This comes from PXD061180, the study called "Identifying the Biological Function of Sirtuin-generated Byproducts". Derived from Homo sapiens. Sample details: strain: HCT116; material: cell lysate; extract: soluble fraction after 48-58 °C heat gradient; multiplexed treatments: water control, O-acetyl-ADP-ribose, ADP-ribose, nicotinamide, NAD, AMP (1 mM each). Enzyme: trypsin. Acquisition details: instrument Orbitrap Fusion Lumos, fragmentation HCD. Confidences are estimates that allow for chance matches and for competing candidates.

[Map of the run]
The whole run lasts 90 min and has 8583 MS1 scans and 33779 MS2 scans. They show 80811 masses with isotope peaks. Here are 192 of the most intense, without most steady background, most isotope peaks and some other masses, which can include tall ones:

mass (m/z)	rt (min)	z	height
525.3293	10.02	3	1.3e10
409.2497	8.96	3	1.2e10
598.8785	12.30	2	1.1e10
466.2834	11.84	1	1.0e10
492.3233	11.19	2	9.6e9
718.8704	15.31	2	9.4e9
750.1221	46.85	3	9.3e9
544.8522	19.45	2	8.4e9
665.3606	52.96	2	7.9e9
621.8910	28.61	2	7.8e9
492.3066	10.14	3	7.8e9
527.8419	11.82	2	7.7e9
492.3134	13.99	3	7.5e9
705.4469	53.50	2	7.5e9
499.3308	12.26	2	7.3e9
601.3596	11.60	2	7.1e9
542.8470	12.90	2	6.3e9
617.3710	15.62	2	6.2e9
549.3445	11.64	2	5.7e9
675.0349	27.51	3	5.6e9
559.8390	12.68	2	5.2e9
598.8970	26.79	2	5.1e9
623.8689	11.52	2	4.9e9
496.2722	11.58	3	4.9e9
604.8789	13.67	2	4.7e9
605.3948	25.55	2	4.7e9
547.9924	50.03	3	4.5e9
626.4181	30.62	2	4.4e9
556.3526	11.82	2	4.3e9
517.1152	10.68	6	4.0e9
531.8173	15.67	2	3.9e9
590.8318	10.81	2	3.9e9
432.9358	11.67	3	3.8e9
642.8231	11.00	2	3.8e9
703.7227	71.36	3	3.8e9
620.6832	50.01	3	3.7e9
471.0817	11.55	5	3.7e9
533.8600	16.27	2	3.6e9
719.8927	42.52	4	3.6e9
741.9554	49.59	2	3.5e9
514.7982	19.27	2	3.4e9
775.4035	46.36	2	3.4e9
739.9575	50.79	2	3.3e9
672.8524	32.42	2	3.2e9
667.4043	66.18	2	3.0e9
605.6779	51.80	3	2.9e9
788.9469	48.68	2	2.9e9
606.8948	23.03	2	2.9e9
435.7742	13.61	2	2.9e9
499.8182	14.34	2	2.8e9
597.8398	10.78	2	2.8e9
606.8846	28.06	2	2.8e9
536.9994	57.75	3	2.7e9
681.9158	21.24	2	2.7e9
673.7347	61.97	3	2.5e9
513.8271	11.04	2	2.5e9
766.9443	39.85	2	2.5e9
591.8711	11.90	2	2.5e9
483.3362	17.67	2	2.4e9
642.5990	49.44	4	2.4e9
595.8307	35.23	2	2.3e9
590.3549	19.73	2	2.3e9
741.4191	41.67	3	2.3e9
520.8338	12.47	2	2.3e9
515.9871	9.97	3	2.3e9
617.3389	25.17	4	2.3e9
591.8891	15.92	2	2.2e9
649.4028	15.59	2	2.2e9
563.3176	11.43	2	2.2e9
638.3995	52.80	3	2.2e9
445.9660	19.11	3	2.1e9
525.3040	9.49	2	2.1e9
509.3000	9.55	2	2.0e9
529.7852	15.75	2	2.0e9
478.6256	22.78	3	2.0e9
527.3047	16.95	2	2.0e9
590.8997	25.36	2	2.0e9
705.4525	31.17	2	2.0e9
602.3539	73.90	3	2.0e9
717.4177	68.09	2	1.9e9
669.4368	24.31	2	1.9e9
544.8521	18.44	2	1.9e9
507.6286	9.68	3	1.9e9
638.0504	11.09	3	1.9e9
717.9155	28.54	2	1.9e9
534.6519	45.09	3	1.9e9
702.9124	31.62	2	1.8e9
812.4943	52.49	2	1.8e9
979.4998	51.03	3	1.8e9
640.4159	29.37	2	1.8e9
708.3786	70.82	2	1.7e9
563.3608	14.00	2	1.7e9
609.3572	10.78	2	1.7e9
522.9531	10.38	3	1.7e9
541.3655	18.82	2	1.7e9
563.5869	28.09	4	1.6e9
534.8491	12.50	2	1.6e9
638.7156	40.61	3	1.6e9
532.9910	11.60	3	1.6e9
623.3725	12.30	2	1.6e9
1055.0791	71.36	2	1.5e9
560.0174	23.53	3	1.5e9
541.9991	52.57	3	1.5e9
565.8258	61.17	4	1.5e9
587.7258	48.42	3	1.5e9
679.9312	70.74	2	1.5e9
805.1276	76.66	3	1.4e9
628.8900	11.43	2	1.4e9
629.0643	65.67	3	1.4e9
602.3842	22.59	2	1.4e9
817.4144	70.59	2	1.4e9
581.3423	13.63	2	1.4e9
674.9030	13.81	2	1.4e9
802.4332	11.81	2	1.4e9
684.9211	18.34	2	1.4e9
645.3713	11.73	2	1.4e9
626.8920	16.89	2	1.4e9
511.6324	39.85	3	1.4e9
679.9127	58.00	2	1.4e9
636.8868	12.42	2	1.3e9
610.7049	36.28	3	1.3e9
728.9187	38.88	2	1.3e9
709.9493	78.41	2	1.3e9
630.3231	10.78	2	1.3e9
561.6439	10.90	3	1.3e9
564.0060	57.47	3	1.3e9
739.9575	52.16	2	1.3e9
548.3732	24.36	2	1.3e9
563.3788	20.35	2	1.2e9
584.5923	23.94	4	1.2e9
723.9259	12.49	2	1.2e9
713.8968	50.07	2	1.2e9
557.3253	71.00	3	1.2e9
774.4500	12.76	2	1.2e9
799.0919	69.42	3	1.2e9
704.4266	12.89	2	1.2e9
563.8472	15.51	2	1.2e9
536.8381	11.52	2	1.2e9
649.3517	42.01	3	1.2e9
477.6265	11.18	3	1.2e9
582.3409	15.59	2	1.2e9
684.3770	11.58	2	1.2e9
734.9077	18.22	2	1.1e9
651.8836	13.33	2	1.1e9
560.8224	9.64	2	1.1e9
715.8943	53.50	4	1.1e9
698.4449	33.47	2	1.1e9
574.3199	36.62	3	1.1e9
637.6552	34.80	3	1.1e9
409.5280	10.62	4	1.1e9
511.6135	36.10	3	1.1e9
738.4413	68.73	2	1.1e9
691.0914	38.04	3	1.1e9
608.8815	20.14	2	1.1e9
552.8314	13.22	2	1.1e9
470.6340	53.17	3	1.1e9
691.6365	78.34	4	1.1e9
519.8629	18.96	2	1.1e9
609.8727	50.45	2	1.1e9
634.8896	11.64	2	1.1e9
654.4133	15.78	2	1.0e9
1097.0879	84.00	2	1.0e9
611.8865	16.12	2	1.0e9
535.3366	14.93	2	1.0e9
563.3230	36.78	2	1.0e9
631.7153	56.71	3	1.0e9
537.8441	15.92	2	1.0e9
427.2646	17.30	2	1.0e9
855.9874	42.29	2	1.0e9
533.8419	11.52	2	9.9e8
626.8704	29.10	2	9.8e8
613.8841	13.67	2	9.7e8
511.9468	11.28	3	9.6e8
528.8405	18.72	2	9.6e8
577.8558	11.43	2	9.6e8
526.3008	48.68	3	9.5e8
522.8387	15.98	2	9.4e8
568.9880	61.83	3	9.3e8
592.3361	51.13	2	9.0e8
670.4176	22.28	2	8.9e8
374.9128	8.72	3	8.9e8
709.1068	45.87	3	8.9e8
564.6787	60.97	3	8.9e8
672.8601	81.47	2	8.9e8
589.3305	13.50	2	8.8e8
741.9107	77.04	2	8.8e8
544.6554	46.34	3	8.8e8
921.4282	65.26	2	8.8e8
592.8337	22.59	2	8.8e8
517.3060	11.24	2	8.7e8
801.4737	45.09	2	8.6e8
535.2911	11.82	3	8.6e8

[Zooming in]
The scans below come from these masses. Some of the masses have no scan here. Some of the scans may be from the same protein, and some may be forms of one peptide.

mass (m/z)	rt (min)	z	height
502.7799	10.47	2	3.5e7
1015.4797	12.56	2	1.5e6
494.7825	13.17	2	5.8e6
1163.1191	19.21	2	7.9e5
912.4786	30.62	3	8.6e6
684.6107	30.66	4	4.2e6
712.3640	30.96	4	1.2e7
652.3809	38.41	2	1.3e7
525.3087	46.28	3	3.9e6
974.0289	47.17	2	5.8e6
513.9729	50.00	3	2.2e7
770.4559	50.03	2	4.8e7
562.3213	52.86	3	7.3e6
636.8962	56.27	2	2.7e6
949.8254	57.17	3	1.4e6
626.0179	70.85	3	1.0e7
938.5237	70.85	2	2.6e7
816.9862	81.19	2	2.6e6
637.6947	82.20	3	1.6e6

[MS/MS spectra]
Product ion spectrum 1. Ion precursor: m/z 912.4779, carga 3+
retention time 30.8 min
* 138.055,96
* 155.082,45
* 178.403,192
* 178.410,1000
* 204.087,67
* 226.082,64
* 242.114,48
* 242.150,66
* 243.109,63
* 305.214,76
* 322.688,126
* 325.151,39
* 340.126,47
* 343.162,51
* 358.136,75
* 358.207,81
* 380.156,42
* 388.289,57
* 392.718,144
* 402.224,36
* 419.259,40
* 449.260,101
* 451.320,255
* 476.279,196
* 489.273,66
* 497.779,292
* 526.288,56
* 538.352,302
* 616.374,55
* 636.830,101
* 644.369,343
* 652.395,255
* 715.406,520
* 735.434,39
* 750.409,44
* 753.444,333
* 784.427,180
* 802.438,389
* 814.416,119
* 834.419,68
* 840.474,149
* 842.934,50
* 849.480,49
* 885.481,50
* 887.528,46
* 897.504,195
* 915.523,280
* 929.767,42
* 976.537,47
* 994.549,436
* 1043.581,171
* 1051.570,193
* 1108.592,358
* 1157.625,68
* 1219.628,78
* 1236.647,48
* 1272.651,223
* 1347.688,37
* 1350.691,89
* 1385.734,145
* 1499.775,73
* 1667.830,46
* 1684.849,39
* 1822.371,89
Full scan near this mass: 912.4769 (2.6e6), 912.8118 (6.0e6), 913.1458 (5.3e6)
Interpretation: [TMTpro]-GGGPAASLQNDLNQGGPGSTNSK[TMTpro] - confident, 99%
Identified fragments: y(1) +K[TMTpro] (451.320), y(2) +S (538.352), y(3) +N (652.395), y(4) +T (753.444), y(5) +S (840.474), y(6) +G (897.504), y(7) +P (994.549), y(7)++ (497.779), y(8) +G (1051.570), y(8)++ (526.288), y(9) +G (1108.592), y(10) +Q (1236.647), y(11) +N (1350.691), b(2) +[TMTpro]-GG (419.259), b(3) +G (476.279), b(5) +PA (644.369), b(6) +A (715.406), b(7) +S (802.438), b(8) +L (915.523), b(9) +Q (1043.581), b(10) +N (1157.625), b(11) +D (1272.651), b(12) +L (1385.734), b(13) +N (1499.775), b(15) +QG (1684.849), y(4)-H2O (735.434), y(7)-H2O (976.537), y(10)-NH3 (1219.628), b(7)-H2O (784.427), b(15)-NH3 (1667.830), a(5) (616.374), a(8) (887.528), int(GP) (155.082), int(PGS) (242.114), int(LQ) (242.150), int(QN) (243.109), int(NDL) (343.162), int(QND) (358.136), tag ion (305.214)

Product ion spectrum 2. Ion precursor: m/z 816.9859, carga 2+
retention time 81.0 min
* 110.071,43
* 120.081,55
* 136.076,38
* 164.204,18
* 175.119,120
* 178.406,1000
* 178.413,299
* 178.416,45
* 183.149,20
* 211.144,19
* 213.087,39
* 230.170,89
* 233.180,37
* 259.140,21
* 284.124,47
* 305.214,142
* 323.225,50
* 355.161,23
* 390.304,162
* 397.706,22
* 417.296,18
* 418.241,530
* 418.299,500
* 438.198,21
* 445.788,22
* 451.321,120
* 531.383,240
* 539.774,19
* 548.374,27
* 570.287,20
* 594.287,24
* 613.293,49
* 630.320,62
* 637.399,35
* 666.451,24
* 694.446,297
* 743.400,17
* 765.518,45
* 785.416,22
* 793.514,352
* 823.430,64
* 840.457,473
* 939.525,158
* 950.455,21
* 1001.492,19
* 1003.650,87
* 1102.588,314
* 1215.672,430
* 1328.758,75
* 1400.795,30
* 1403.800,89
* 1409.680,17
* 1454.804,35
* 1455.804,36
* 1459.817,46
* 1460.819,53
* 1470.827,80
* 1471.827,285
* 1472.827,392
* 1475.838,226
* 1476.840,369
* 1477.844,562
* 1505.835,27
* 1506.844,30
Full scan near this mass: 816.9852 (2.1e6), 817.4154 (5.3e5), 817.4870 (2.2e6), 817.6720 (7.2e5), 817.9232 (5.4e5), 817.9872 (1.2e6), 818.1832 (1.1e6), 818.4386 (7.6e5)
Interpretation: [TMTpro]-IIYVPLPDAATR - confident, 99%
Identified fragments: y(1) +R (175.119), y(4) +AAT (418.241), y(6) +PD (630.320), y(7) +L (743.400), y(8) +P (840.457), y(9) +V (939.525), y(10) +Y (1102.588), y(11) +I (1215.672), b(1) +[TMTpro]-I (418.299), b(2) +I (531.383), b(3) +Y (694.446), b(4) +V (793.514), b(6) +PL (1003.650), y(2)-NH3 (259.140), y(6)-NH3 (613.293), y(8)-NH3 (823.430), a(1) (390.304), a(3) (666.451), a(4) (765.518), int(PL-CO) (183.149), int(PL) (211.144), int(PD) (213.087), int(PDA) (284.124), int(PDAA) (355.161), imm. Y (136.076), tag ion (305.214)

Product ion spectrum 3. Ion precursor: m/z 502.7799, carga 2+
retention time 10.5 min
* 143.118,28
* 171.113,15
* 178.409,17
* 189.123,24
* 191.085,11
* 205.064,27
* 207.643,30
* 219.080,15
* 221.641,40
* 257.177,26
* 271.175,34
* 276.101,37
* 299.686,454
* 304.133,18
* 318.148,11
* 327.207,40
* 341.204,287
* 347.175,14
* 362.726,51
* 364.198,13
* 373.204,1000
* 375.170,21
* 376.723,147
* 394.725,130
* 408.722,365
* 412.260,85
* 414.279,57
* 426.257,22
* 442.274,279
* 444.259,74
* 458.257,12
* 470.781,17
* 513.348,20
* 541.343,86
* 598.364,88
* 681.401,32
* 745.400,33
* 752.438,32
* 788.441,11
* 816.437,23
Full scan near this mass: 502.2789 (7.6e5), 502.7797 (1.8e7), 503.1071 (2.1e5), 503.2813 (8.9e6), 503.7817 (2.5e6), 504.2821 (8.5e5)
Interpretation: [TMTpro]-HVGM[Oxidation]AVA - confident, 99%
Identified fragments: y(2) +VA (189.123), b(1) +[TMTpro]-H (442.274), b(2) +V (541.343), b(3) +G (598.364), b(4) +M[Oxidation] (745.400), b(4)++ (373.204), b(5) +A (816.437), b(5)++ (408.722), b(6)++ +V (458.257), y(2)-H2O (171.113), b(4)-CH4SO (681.401), b(4)-H2O++ (364.198), b(5)-CH4SO (752.438), a(1) (414.279), a(2) (513.348), a(5) (788.441), precursor-CH4SO++ (470.781), int(M[Oxidation]A-CO) (191.085), int(GM[Oxidation]) (205.064), int(M[Oxidation]A) (219.080), int(GM[Oxidation]A) (276.101), int(VGM[Oxidation]) (304.133), int(M[Oxidation]AV) (318.148), int(VGM[Oxidation]A) (375.170)

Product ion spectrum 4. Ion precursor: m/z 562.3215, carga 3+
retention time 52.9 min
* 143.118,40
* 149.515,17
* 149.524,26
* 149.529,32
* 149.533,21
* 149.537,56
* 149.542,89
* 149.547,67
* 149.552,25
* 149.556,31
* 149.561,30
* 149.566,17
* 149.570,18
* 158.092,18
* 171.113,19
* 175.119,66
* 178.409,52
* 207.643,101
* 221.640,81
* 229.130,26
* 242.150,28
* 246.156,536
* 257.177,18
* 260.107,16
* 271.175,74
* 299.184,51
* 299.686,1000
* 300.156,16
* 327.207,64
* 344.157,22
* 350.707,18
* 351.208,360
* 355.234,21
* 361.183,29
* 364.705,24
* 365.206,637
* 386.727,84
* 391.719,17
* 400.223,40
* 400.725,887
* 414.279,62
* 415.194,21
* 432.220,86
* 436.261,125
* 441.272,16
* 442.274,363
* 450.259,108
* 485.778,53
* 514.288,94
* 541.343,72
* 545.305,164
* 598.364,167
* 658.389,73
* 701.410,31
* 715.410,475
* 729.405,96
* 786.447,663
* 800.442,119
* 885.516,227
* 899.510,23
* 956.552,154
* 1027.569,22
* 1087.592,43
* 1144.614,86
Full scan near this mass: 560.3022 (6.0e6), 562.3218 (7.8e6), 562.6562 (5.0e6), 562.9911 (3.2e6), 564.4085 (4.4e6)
Relative to scan 3, this peptide measures about 680.40 Da heavier. The peaks in common include scan 3's b(1), b(2) and b(3).
Interpretation: [TMTpro]-HVGMAVAGLLADAR - confident, 99%
Identified fragments: y(1) +R (175.119), y(2) +A (246.156), y(3) +D (361.183), y(4) +A (432.220), y(5) +L (545.305), y(6) +L (658.389), y(7) +G (715.410), y(8) +A (786.447), y(9) +V (885.516), y(10) +A (956.552), y(11) +M (1087.592), y(12) +G (1144.614), b(1) +[TMTpro]-H (442.274), b(1)++ (221.640), b(2) +V (541.343), b(2)++ (271.175), b(3) +G (598.364), b(3)++ (299.686), b(4) +M (729.405), b(4)++ (365.206), b(5) +A (800.442), b(5)++ (400.725), b(6) +V (899.510), b(6)++ (450.259), b(7)++ +A (485.778), b(8) +G (1027.569), b(8)++ (514.288), y(1)-NH3 (158.092), y(2)-NH3 (229.130), y(3)-NH3 (344.157), y(4)-NH3 (415.194), b(5)-H2O++ (391.719), a(1) (414.279), a(4) (701.410), int(AV-CO) (143.118), int(AV) (171.113), int(AVA) (242.150), int(GMA) (260.107), int(LAD) (300.156), int(AGLL) (355.234)

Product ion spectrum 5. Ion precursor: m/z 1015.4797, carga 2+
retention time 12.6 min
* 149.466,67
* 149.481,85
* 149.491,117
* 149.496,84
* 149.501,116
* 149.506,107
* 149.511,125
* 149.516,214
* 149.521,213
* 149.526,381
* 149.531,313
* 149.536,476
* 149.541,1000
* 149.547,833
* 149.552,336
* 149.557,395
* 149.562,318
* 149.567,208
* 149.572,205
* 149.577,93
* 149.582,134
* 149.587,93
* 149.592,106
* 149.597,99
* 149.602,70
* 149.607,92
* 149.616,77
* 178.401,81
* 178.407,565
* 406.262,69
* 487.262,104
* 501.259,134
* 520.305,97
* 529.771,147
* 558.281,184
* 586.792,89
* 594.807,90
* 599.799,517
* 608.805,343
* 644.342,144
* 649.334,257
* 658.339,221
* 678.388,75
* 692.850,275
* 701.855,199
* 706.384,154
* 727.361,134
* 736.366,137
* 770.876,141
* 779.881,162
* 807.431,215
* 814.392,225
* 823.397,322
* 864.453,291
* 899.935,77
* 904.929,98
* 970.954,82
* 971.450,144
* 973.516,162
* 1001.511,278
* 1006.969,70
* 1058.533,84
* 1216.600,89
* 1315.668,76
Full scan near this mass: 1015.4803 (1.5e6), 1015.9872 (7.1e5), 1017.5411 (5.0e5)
Interpretation: [TMTpro]-TNWTGHGGTVSSSSYNA - confident, 99%
Identified fragments: b(1) +[TMTpro]-T (406.262), b(2) +N (520.305), b(3) +W (706.384), b(4) +T (807.431), b(5) +G (864.453), b(6) +H (1001.511), b(7) +G (1058.533), b(8)++ +G (558.281), b(9) +T (1216.600), b(9)++ (608.805), b(10) +V (1315.668), b(10)++ (658.339), b(11)++ +S (701.855), b(16)++ (970.954), b(9)-H2O++ (599.799), b(10)-H2O++ (649.334), b(11)-H2O++ (692.850), b(12)-H2O++ (736.366), b(13)-H2O++ (779.881), b(14)-H2O++ (823.397), b(15)-H2O++ (904.929), a(3) (678.388), a(6) (973.516), precursor-NH3++ (1006.969), b(16)++ isotope (971.450)

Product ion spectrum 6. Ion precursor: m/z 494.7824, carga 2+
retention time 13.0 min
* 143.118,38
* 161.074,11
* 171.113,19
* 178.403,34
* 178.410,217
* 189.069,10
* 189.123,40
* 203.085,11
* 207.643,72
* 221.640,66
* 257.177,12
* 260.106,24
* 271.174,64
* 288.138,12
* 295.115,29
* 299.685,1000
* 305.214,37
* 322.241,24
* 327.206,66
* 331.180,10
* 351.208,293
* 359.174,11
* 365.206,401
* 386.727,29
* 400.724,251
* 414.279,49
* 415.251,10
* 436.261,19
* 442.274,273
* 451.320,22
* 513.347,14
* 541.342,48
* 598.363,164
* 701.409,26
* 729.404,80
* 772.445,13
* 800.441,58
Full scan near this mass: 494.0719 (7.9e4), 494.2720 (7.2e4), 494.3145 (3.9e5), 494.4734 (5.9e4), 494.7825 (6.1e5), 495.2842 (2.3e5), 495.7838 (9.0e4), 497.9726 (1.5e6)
Against scan 3, this peptide measures about 16.00 Da lighter. Shared peaks include that scan's b(1), b(2), b(3) and y(2). Moved by the same mass, divided by the ion's charge: that scan's b(4) to 729.404, b(4)++ to 365.206, b(5) to 800.441, b(5)++ to 400.724.
Interpretation: [TMTpro]-HVGMAVA - fairly confident, 95%
Identified fragments: y(2) +VA (189.123), b(1) +[TMTpro]-H (442.274), b(2) +V (541.342), b(3) +G (598.363), b(4) +M (729.404), b(4)++ (365.206), b(5) +A (800.441), b(5)++ (400.724), y(2)-H2O (171.113), a(1) (414.279), a(2) (513.347), a(4) (701.409), a(5) (772.445), int(GMA) (260.106), int(VGM) (288.138), int(VGMA) (359.174), tag ion (305.214)

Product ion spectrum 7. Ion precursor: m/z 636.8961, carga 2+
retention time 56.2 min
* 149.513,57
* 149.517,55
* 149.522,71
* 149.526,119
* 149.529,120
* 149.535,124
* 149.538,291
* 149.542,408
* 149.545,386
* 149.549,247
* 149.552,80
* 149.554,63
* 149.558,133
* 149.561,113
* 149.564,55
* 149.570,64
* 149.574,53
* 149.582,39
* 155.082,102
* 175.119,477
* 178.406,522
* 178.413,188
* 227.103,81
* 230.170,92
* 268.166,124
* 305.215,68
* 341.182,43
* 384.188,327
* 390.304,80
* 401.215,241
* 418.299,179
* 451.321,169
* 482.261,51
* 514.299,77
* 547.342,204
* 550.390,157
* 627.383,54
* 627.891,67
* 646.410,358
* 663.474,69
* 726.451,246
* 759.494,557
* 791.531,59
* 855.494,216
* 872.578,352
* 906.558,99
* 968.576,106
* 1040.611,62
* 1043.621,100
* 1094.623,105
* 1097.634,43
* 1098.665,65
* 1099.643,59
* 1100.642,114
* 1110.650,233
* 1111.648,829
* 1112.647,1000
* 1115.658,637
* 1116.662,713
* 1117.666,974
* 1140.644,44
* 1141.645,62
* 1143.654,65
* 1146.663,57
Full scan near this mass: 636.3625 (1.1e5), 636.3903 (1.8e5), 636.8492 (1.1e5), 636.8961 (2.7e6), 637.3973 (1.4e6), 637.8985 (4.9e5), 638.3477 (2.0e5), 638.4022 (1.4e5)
Interpretation: [TMTpro]-LEVIIPER - confident, 99%
Identified fragments: y(1) +R (175.119), y(3) +PE (401.215), y(4) +I (514.299), y(5) +I (627.383), y(6) +V (726.451), y(7) +E (855.494), b(1) +[TMTpro]-L (418.299), b(2) +E (547.342), b(3) +V (646.410), b(4) +I (759.494), b(5) +I (872.578), b(7) +PE (1098.665), y(3)-NH3 (384.188), a(1) (390.304), precursor-H2O++ (627.891), tag ion (305.215)

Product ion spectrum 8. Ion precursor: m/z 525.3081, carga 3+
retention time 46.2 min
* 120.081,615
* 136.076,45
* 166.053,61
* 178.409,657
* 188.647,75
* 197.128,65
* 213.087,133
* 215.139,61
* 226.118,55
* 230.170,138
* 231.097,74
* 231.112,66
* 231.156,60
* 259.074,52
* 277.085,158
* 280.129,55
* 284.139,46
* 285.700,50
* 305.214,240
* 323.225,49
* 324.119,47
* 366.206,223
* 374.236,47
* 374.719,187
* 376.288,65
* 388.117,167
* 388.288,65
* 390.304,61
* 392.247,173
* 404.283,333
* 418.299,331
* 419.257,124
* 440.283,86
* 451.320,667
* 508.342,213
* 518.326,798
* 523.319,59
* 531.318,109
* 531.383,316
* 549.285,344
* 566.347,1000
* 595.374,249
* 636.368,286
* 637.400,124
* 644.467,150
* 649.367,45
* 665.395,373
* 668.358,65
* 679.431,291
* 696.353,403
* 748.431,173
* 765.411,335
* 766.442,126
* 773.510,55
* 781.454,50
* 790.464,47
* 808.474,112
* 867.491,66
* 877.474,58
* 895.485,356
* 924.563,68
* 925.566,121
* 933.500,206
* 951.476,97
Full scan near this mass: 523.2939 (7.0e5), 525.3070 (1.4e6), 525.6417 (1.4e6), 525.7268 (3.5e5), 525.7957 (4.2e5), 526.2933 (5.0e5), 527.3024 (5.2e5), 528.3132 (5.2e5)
Interpretation: [TMTpro]-VNFTEIDK[TMTpro] - confident, 99%
Identified fragments: y(1) +K[TMTpro] (451.320), y(2) +D (566.347), y(3) +I (679.431), y(4) +E (808.474), b(1) +[TMTpro]-V (404.283), b(2) +N (518.326), b(3) +F (665.395), b(4) +T (766.442), b(5) +E (895.485), y(4)-H2O (790.464), b(4)-H2O (748.431), b(5)-H2O (877.474), a(1) (376.288), a(3) (637.400), a(5) (867.491), int(TE-H2O) (213.087), int(TE) (231.097), imm. F (120.081), tag ion (305.214)

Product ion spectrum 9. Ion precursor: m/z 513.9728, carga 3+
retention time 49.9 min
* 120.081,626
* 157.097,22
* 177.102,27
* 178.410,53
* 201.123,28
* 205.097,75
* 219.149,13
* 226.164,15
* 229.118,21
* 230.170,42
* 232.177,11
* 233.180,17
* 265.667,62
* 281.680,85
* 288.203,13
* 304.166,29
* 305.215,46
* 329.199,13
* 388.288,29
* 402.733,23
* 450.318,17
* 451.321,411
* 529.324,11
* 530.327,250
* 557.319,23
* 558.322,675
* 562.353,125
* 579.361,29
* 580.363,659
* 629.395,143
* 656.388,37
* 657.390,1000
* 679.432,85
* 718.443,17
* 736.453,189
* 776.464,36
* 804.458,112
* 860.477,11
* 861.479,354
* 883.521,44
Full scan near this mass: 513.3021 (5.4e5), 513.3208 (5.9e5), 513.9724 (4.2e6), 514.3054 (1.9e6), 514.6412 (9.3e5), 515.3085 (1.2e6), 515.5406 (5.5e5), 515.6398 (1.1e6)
Interpretation: [TMTpro]-D[Dehydrated]GVVFGVEK[TMTpro] - fairly confident, 85%
Identified fragments: y(1) +K[TMTpro] (451.321), y(1)++ (226.164), y(2) +E (580.363), y(3) +V (679.432), y(4) +G (736.453), y(5) +F (883.521), b(3) +[TMTpro]-D[Dehydrated]GV (558.322), b(4) +V (657.390), b(5) +F (804.458), b(6) +G (861.479), y(2)-H2O (562.353), y(2)-H2O++ (281.680), y(4)-H2O (718.443), a(3) (530.327), a(4) (629.395), a(5) (776.464), int(GV) (157.097), int(FG-CO) (177.102), int(VE-CO) (201.123), int(FG) (205.097), int(VE) (229.118), int(VFG) (304.166), imm. F (120.081), tag ion (305.215)

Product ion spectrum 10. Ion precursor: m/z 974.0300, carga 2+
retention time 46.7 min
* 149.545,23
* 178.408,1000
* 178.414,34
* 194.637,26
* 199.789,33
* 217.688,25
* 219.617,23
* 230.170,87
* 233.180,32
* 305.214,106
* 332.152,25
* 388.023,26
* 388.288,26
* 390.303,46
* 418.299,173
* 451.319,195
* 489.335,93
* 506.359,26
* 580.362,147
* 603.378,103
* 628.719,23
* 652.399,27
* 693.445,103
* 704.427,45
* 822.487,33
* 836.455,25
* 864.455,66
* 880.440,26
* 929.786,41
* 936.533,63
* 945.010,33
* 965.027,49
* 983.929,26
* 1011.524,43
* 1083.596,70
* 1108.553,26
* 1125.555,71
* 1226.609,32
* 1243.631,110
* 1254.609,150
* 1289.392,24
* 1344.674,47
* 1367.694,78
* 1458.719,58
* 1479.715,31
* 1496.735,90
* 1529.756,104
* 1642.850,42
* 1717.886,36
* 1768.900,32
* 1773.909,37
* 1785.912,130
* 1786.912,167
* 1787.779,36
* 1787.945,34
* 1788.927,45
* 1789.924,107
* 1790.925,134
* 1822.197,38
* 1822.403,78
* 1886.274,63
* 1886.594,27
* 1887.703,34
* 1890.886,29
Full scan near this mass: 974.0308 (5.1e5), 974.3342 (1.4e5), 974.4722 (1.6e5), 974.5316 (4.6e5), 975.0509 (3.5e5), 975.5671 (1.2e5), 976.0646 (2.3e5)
Interpretation: [TMTpro]-LANTC[Carbamidomethyl]FNEIEK[TMTpro] - confident, 99%
Identified fragments: y(1) +K[TMTpro] (451.319), y(2) +E (580.362), y(3) +I (693.445), y(4) +E (822.487), y(5) +N (936.533), y(6) +F (1083.596), y(7) +C[Carbamidomethyl] (1243.631), y(8) +T (1344.674), y(9) +N (1458.719), y(10) +A (1529.756), b(1) +[TMTpro]-L (418.299), b(2) +A (489.335), b(3) +N (603.378), b(4) +T (704.427), b(5) +C[Carbamidomethyl] (864.455), b(6) +F (1011.524), b(8) +NE (1254.609), b(9) +I (1367.694), b(10) +E (1496.735), y(7)-NH3 (1226.609), b(10)-NH3 (1479.715), a(1) (390.303), a(5) (836.455), precursor-H2O++ (965.027), tag ion (305.214)

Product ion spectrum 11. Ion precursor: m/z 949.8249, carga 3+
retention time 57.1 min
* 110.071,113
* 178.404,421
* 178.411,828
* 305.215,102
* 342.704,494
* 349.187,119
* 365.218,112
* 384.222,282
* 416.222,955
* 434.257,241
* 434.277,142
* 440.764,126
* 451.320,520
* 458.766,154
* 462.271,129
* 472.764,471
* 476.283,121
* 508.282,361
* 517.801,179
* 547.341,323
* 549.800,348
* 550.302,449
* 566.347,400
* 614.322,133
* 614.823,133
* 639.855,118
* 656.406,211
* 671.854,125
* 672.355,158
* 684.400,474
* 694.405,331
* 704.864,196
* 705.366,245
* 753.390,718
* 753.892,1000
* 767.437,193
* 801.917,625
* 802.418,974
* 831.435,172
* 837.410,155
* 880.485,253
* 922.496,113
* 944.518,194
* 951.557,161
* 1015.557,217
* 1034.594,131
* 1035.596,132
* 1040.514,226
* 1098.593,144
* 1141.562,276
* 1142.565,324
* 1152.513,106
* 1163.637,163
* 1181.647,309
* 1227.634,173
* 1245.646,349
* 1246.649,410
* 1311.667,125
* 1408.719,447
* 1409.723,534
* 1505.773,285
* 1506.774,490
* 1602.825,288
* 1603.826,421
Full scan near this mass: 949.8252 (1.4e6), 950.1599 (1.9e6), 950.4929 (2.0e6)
Interpretation: [TMTpro]-ELHM[Oxidation]LATEPPPGITC[Carbamidomethyl]WQDK[TMTpro] - confident, 99%
Identified fragments: y(1) +K[TMTpro] (451.320), y(2) +D (566.347), y(3) +Q (694.405), y(4) +W (880.485), y(5) +C[Carbamidomethyl] (1040.514), y(6) +T (1141.562), y(8) +GI (1311.667), y(9) +P (1408.719), y(9)++ (704.864), y(10) +P (1505.773), y(10)++ (753.390), y(11) +P (1602.825), y(11)++ (801.917), b(1) +[TMTpro]-E (434.257), b(2) +L (547.341), b(3) +H (684.400), b(3)++ (342.704), b(4) +M[Oxidation] (831.435), b(4)++ (416.222), b(5) +L (944.518), b(5)++ (472.764), b(6) +A (1015.557), b(6)++ (508.282), b(8) +TE (1245.646), b(9)++ +P (671.854), y(17)-NH3++ (1142.565), b(4)-CH4SO (767.437), b(6)-CH4SO (951.557), b(7)-H2O (1098.593), b(7)-H2O++ (549.800), b(8)-CH4SO (1181.647), b(8)-H2O (1227.634), b(8)-H2O++ (614.322), a(3) (656.406), int(PPPG) (349.187), int(PPGI) (365.218), int(PPPGI) (462.271), imm. H (110.071), tag ion (305.215), b(7)-H2O++ isotope (550.302), b(8)-H2O++ isotope (614.823), b(9)++ isotope (672.355), y(9)++ isotope (705.366), y(10)++ isotope (753.892), y(11)++ isotope (802.418), b(8) isotope (1246.649), y(9) isotope (1409.723), y(10) isotope (1506.774), y(11) isotope (1603.826)

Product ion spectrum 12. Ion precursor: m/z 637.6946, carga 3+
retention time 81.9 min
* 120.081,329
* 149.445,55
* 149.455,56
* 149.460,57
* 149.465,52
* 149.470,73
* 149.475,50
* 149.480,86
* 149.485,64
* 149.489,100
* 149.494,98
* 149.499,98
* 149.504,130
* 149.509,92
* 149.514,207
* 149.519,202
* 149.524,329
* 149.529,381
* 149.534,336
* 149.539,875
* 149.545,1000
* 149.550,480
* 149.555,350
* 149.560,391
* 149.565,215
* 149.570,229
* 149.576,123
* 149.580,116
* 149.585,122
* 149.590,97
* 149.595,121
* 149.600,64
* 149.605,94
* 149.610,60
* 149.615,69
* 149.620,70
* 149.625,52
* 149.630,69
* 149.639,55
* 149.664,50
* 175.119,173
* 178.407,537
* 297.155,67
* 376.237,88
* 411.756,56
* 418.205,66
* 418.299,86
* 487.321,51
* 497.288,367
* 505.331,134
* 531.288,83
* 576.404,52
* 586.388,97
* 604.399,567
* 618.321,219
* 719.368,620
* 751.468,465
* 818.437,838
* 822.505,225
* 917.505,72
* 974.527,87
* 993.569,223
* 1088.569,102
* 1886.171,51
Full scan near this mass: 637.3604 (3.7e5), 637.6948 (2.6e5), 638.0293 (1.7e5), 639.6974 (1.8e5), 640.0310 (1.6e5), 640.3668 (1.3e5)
Interpretation: [TMTpro]-LSVFANGVVTSIQDR selected as M+1 - confident, 99%
Identified fragments: y(1) +R (175.119), y(3) +QD (418.205), y(4) +I (531.288), y(5) +S (618.321), y(6) +T (719.368), y(7) +V (818.437), y(8) +V (917.505), y(9) +G (974.527), y(10) +N (1088.569), b(1) +[TMTpro]-L (418.299), b(2) +S (505.331), b(3) +V (604.399), b(4) +F (751.468), b(5) +A (822.505), b(7) +NG (993.569), b(2)-H2O (487.321), b(3)-H2O (586.388), a(3) (576.404), imm. F (120.081)

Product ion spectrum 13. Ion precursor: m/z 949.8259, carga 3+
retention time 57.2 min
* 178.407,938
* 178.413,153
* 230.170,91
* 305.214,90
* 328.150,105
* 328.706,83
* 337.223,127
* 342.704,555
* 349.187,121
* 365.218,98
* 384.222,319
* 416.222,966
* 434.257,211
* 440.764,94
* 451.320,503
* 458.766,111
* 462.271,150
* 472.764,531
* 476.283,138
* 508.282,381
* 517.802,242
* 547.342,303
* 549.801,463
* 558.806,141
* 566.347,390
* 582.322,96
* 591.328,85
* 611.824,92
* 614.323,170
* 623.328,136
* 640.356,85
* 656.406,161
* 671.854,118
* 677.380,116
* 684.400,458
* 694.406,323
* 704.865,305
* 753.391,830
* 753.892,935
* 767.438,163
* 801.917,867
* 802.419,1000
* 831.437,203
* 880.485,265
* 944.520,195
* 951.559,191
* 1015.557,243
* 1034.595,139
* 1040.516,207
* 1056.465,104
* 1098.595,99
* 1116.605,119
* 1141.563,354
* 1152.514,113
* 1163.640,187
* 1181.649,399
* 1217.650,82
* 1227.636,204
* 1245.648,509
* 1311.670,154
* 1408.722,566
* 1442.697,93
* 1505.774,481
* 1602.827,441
The same precursor as scan 11 and at about the same time. Shared peaks include that scan's y(6), y(8), y(9), y(9)++, y(10), y(10)++, y(11) and y(11)++.
Interpretation: [TMTpro]-ELHM[Oxidation]LATEPPPGITC[Carbamidomethyl]WQDK[TMTpro] - confident, 99%
Identified fragments: y(1) +K[TMTpro] (451.320), y(2) +D (566.347), y(3) +Q (694.406), y(4) +W (880.485), y(5) +C[Carbamidomethyl] (1040.516), y(6) +T (1141.563), y(8) +GI (1311.670), y(9) +P (1408.722), y(9)++ (704.865), y(10) +P (1505.774), y(10)++ (753.391), y(11) +P (1602.827), y(11)++ (801.917), b(1) +[TMTpro]-E (434.257), b(2) +L (547.342), b(3) +H (684.400), b(3)++ (342.704), b(4) +M[Oxidation] (831.437), b(4)++ (416.222), b(5) +L (944.520), b(5)++ (472.764), b(6) +A (1015.557), b(6)++ (508.282), b(7) +T (1116.605), b(7)++ (558.806), b(8) +E (1245.648), b(8)++ (623.328), b(9)++ +P (671.854), y(3)-NH3 (677.380), b(4)-CH4SO (767.438), b(6)-CH4SO (951.559), b(7)-H2O (1098.595), b(7)-H2O++ (549.801), b(8)-CH4SO (1181.649), b(8)-H2O (1227.636), b(8)-H2O++ (614.323), a(3) (656.406), a(8) (1217.650), int(TEP) (328.150), int(PPPG) (349.187), int(PPGI) (365.218), int(PPPGI) (462.271), tag ion (305.214), y(10)++ isotope (753.892), y(11)++ isotope (802.419)

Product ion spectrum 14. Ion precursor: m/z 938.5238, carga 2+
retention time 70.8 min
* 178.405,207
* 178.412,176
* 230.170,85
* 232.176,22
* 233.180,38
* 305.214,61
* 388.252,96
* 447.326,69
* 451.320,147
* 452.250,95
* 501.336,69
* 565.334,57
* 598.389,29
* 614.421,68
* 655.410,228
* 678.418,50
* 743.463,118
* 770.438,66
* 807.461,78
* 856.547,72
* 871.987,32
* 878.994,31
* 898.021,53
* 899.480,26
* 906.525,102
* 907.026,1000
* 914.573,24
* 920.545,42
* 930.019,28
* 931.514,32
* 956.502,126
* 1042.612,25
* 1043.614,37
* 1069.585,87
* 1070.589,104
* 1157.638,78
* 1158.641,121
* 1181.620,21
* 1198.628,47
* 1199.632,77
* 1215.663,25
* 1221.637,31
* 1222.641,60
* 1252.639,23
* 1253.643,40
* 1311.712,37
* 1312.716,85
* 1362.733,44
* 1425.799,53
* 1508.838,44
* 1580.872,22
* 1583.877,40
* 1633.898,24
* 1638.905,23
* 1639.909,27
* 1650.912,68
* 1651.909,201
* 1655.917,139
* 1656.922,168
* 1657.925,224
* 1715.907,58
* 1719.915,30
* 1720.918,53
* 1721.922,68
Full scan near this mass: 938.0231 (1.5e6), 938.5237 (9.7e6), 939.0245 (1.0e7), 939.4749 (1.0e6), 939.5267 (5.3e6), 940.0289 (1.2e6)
Interpretation: [TMTpro]-M[Oxidation]ILELGEDGFK[TMTpro] - confident, 99%
Identified fragments: y(1) +K[TMTpro] (451.320), y(2) +F (598.389), y(3) +G (655.410), y(4) +D (770.438), y(5) +E (899.480), y(6) +G (956.502), y(7) +L (1069.585), y(8) +E (1198.628), y(9) +L (1311.712), b(1) +[TMTpro]-M[Oxidation] (452.250), b(2) +I (565.334), b(3) +L (678.418), b(4) +E (807.461), b(5) +L (920.545), b(8) +GED (1221.637), b(2)-CH4SO (501.336), b(3)-CH4SO (614.421), b(4)-CH4SO (743.463), b(5)-CH4SO (856.547), b(7)-CH4SO (1042.612), b(8)-CH4SO (1157.638), precursor-CH4SO++ (906.525), tag ion (305.214), y(7) isotope (1070.589)

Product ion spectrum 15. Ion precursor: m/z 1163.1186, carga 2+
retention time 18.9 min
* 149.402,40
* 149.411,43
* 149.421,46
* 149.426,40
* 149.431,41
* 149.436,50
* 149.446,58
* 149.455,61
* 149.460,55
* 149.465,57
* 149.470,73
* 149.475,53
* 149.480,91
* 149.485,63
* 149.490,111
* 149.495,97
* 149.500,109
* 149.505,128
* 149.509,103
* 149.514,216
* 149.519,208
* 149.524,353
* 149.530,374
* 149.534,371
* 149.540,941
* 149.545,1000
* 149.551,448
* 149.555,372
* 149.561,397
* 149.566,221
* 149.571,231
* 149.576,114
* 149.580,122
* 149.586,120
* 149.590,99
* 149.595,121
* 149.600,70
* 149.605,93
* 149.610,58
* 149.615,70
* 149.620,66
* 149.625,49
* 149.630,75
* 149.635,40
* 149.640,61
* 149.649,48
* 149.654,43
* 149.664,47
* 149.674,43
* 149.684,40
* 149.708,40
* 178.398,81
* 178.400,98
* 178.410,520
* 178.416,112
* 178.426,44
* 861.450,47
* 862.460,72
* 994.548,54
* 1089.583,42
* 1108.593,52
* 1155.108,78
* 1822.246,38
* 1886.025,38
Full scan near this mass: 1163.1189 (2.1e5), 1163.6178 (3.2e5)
Against scan 1, the neutral mass is about 410.19 Da lighter. Shared peaks include that scan's y(7) and y(9). Shifted by that mass: that scan's b(11) to 862.460 (b(5) here), b(13) to 1089.583 (b(7) here).
Interpretation: [TMTpro]-SLQNDLNQGGPGSTNSK[TMTpro] - tentative, 55%
Identified fragments: y(7) (994.548), y(9) +GG (1108.593), b(5) (862.460), b(7) +LN (1089.583)

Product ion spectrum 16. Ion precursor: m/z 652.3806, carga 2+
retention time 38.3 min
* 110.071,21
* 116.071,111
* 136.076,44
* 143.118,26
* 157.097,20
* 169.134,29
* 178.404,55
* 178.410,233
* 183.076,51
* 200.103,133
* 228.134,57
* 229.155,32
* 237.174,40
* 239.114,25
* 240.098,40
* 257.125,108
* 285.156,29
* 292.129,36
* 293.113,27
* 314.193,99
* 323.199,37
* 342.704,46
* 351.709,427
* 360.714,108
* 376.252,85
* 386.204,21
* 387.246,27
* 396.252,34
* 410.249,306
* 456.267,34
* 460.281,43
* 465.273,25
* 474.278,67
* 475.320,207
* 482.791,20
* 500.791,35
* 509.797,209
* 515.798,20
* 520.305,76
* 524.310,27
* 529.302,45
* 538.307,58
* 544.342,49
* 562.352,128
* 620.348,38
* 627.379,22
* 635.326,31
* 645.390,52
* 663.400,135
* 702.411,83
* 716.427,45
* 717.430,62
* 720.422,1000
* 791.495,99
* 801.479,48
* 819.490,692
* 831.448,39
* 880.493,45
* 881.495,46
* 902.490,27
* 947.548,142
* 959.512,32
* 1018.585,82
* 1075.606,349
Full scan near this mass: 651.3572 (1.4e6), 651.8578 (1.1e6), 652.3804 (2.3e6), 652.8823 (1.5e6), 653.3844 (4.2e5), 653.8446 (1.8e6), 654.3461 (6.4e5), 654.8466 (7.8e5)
Interpretation: [TMTpro]-AVSTGVQAGIP - confident, 99%
Identified fragments: y(1) +P (116.071), y(2) +I (229.155), b(1) +[TMTpro]-A (376.252), b(2) +V (475.320), b(3) +S (562.352), b(4) +T (663.400), b(5) +G (720.422), b(6) +V (819.490), b(7) +Q (947.548), b(8) +A (1018.585), b(9) +G (1075.606), b(3)-H2O (544.342), b(4)-H2O (645.390), b(5)-H2O (702.411), b(6)-H2O (801.479), a(6) (791.495), int(GV) (157.097), int(QA) (200.103), int(VQ) (228.134), int(QAG) (257.125), int(GVQ) (285.156), int(TGVQ) (386.204)

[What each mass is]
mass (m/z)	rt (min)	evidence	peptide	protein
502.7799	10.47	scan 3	[TMTpro]-HVGM[Oxidation]AVA	PSMA3
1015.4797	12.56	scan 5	[TMTpro]-TNWTGHGGTVSSSSYNA	PGD
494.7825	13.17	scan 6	[TMTpro]-HVGMAVA	PSMA3
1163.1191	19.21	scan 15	[TMTpro]-SLQNDLNQGGPGSTNSK[TMTpro] (uncertain)	ZFYVE19, if the peptide is right
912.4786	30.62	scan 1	[TMTpro]-GGGPAASLQNDLNQGGPGSTNSK[TMTpro]	ZFYVE19
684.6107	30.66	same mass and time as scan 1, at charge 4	[TMTpro]-GGGPAASLQNDLNQGGPGSTNSK[TMTpro]	ZFYVE19
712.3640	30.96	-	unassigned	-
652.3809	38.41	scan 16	[TMTpro]-AVSTGVQAGIP	PGD
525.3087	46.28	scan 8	[TMTpro]-VNFTEIDK[TMTpro]	AFG2A
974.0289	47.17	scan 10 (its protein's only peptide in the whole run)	[TMTpro]-LANTC[Carbamidomethyl]FNEIEK[TMTpro]	ARFGAP3 (rests on one peptide)
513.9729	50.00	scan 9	[TMTpro]-D[Dehydrated]GVVFGVEK[TMTpro]	PSMA3
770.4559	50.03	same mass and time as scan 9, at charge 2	[TMTpro]-D[Dehydrated]GVVFGVEK[TMTpro]	PSMA3
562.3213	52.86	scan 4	[TMTpro]-HVGMAVAGLLADAR	PSMA3
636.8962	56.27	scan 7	[TMTpro]-LEVIIPER	UBE2T
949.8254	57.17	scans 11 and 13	[TMTpro]-ELHM[Oxidation]LATEPPPGITC[Carbamidomethyl]WQDK[TMTpro]	UBE2T
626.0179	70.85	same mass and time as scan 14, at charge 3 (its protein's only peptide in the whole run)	[TMTpro]-M[Oxidation]ILELGEDGFK[TMTpro]	MGME1 (rests on one peptide)
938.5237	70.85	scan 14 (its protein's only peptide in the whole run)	[TMTpro]-M[Oxidation]ILELGEDGFK[TMTpro]	MGME1 (rests on one peptide)
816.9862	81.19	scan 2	[TMTpro]-IIYVPLPDAATR	AFG2A
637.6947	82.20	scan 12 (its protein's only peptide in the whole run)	[TMTpro]-LSVFANGVVTSIQDR selected as M+1	ARFGAP3 (rests on one peptide)

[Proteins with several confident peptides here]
- Scans 2 and 8: 2 peptides of ATPase family gene 2 protein homolog A (AFG2A, Q8NB90). These scans cover residues 332-339 and 791-802 of its 893 residues.
- Scans 3, 4, 6 and 9: 3 peptides of Proteasome subunit alpha type-3 (PSMA3, P25788). These scans cover residues 44-52 and 73-86 of its 255 residues.
- Scans 5 and 16: 2 peptides of 6-phosphogluconate dehydrogenase, decarboxylating (PGD, P52209). These scans cover residues 409-419 and 467-483 of its 483 residues.
- Scans 7, 11 and 13: 2 peptides of Ubiquitin-conjugating enzyme E2 T (UBE2T, Q9NPD8). These scans cover residues 10-28 and 53-60 of its 197 residues.
- Scans 10 and 12: 2 peptides of ADP-ribosylation factor GTPase-activating protein 3 (ARFGAP3, Q9NP61). These scans cover residues 237-247 and 499-513 of its 516 residues.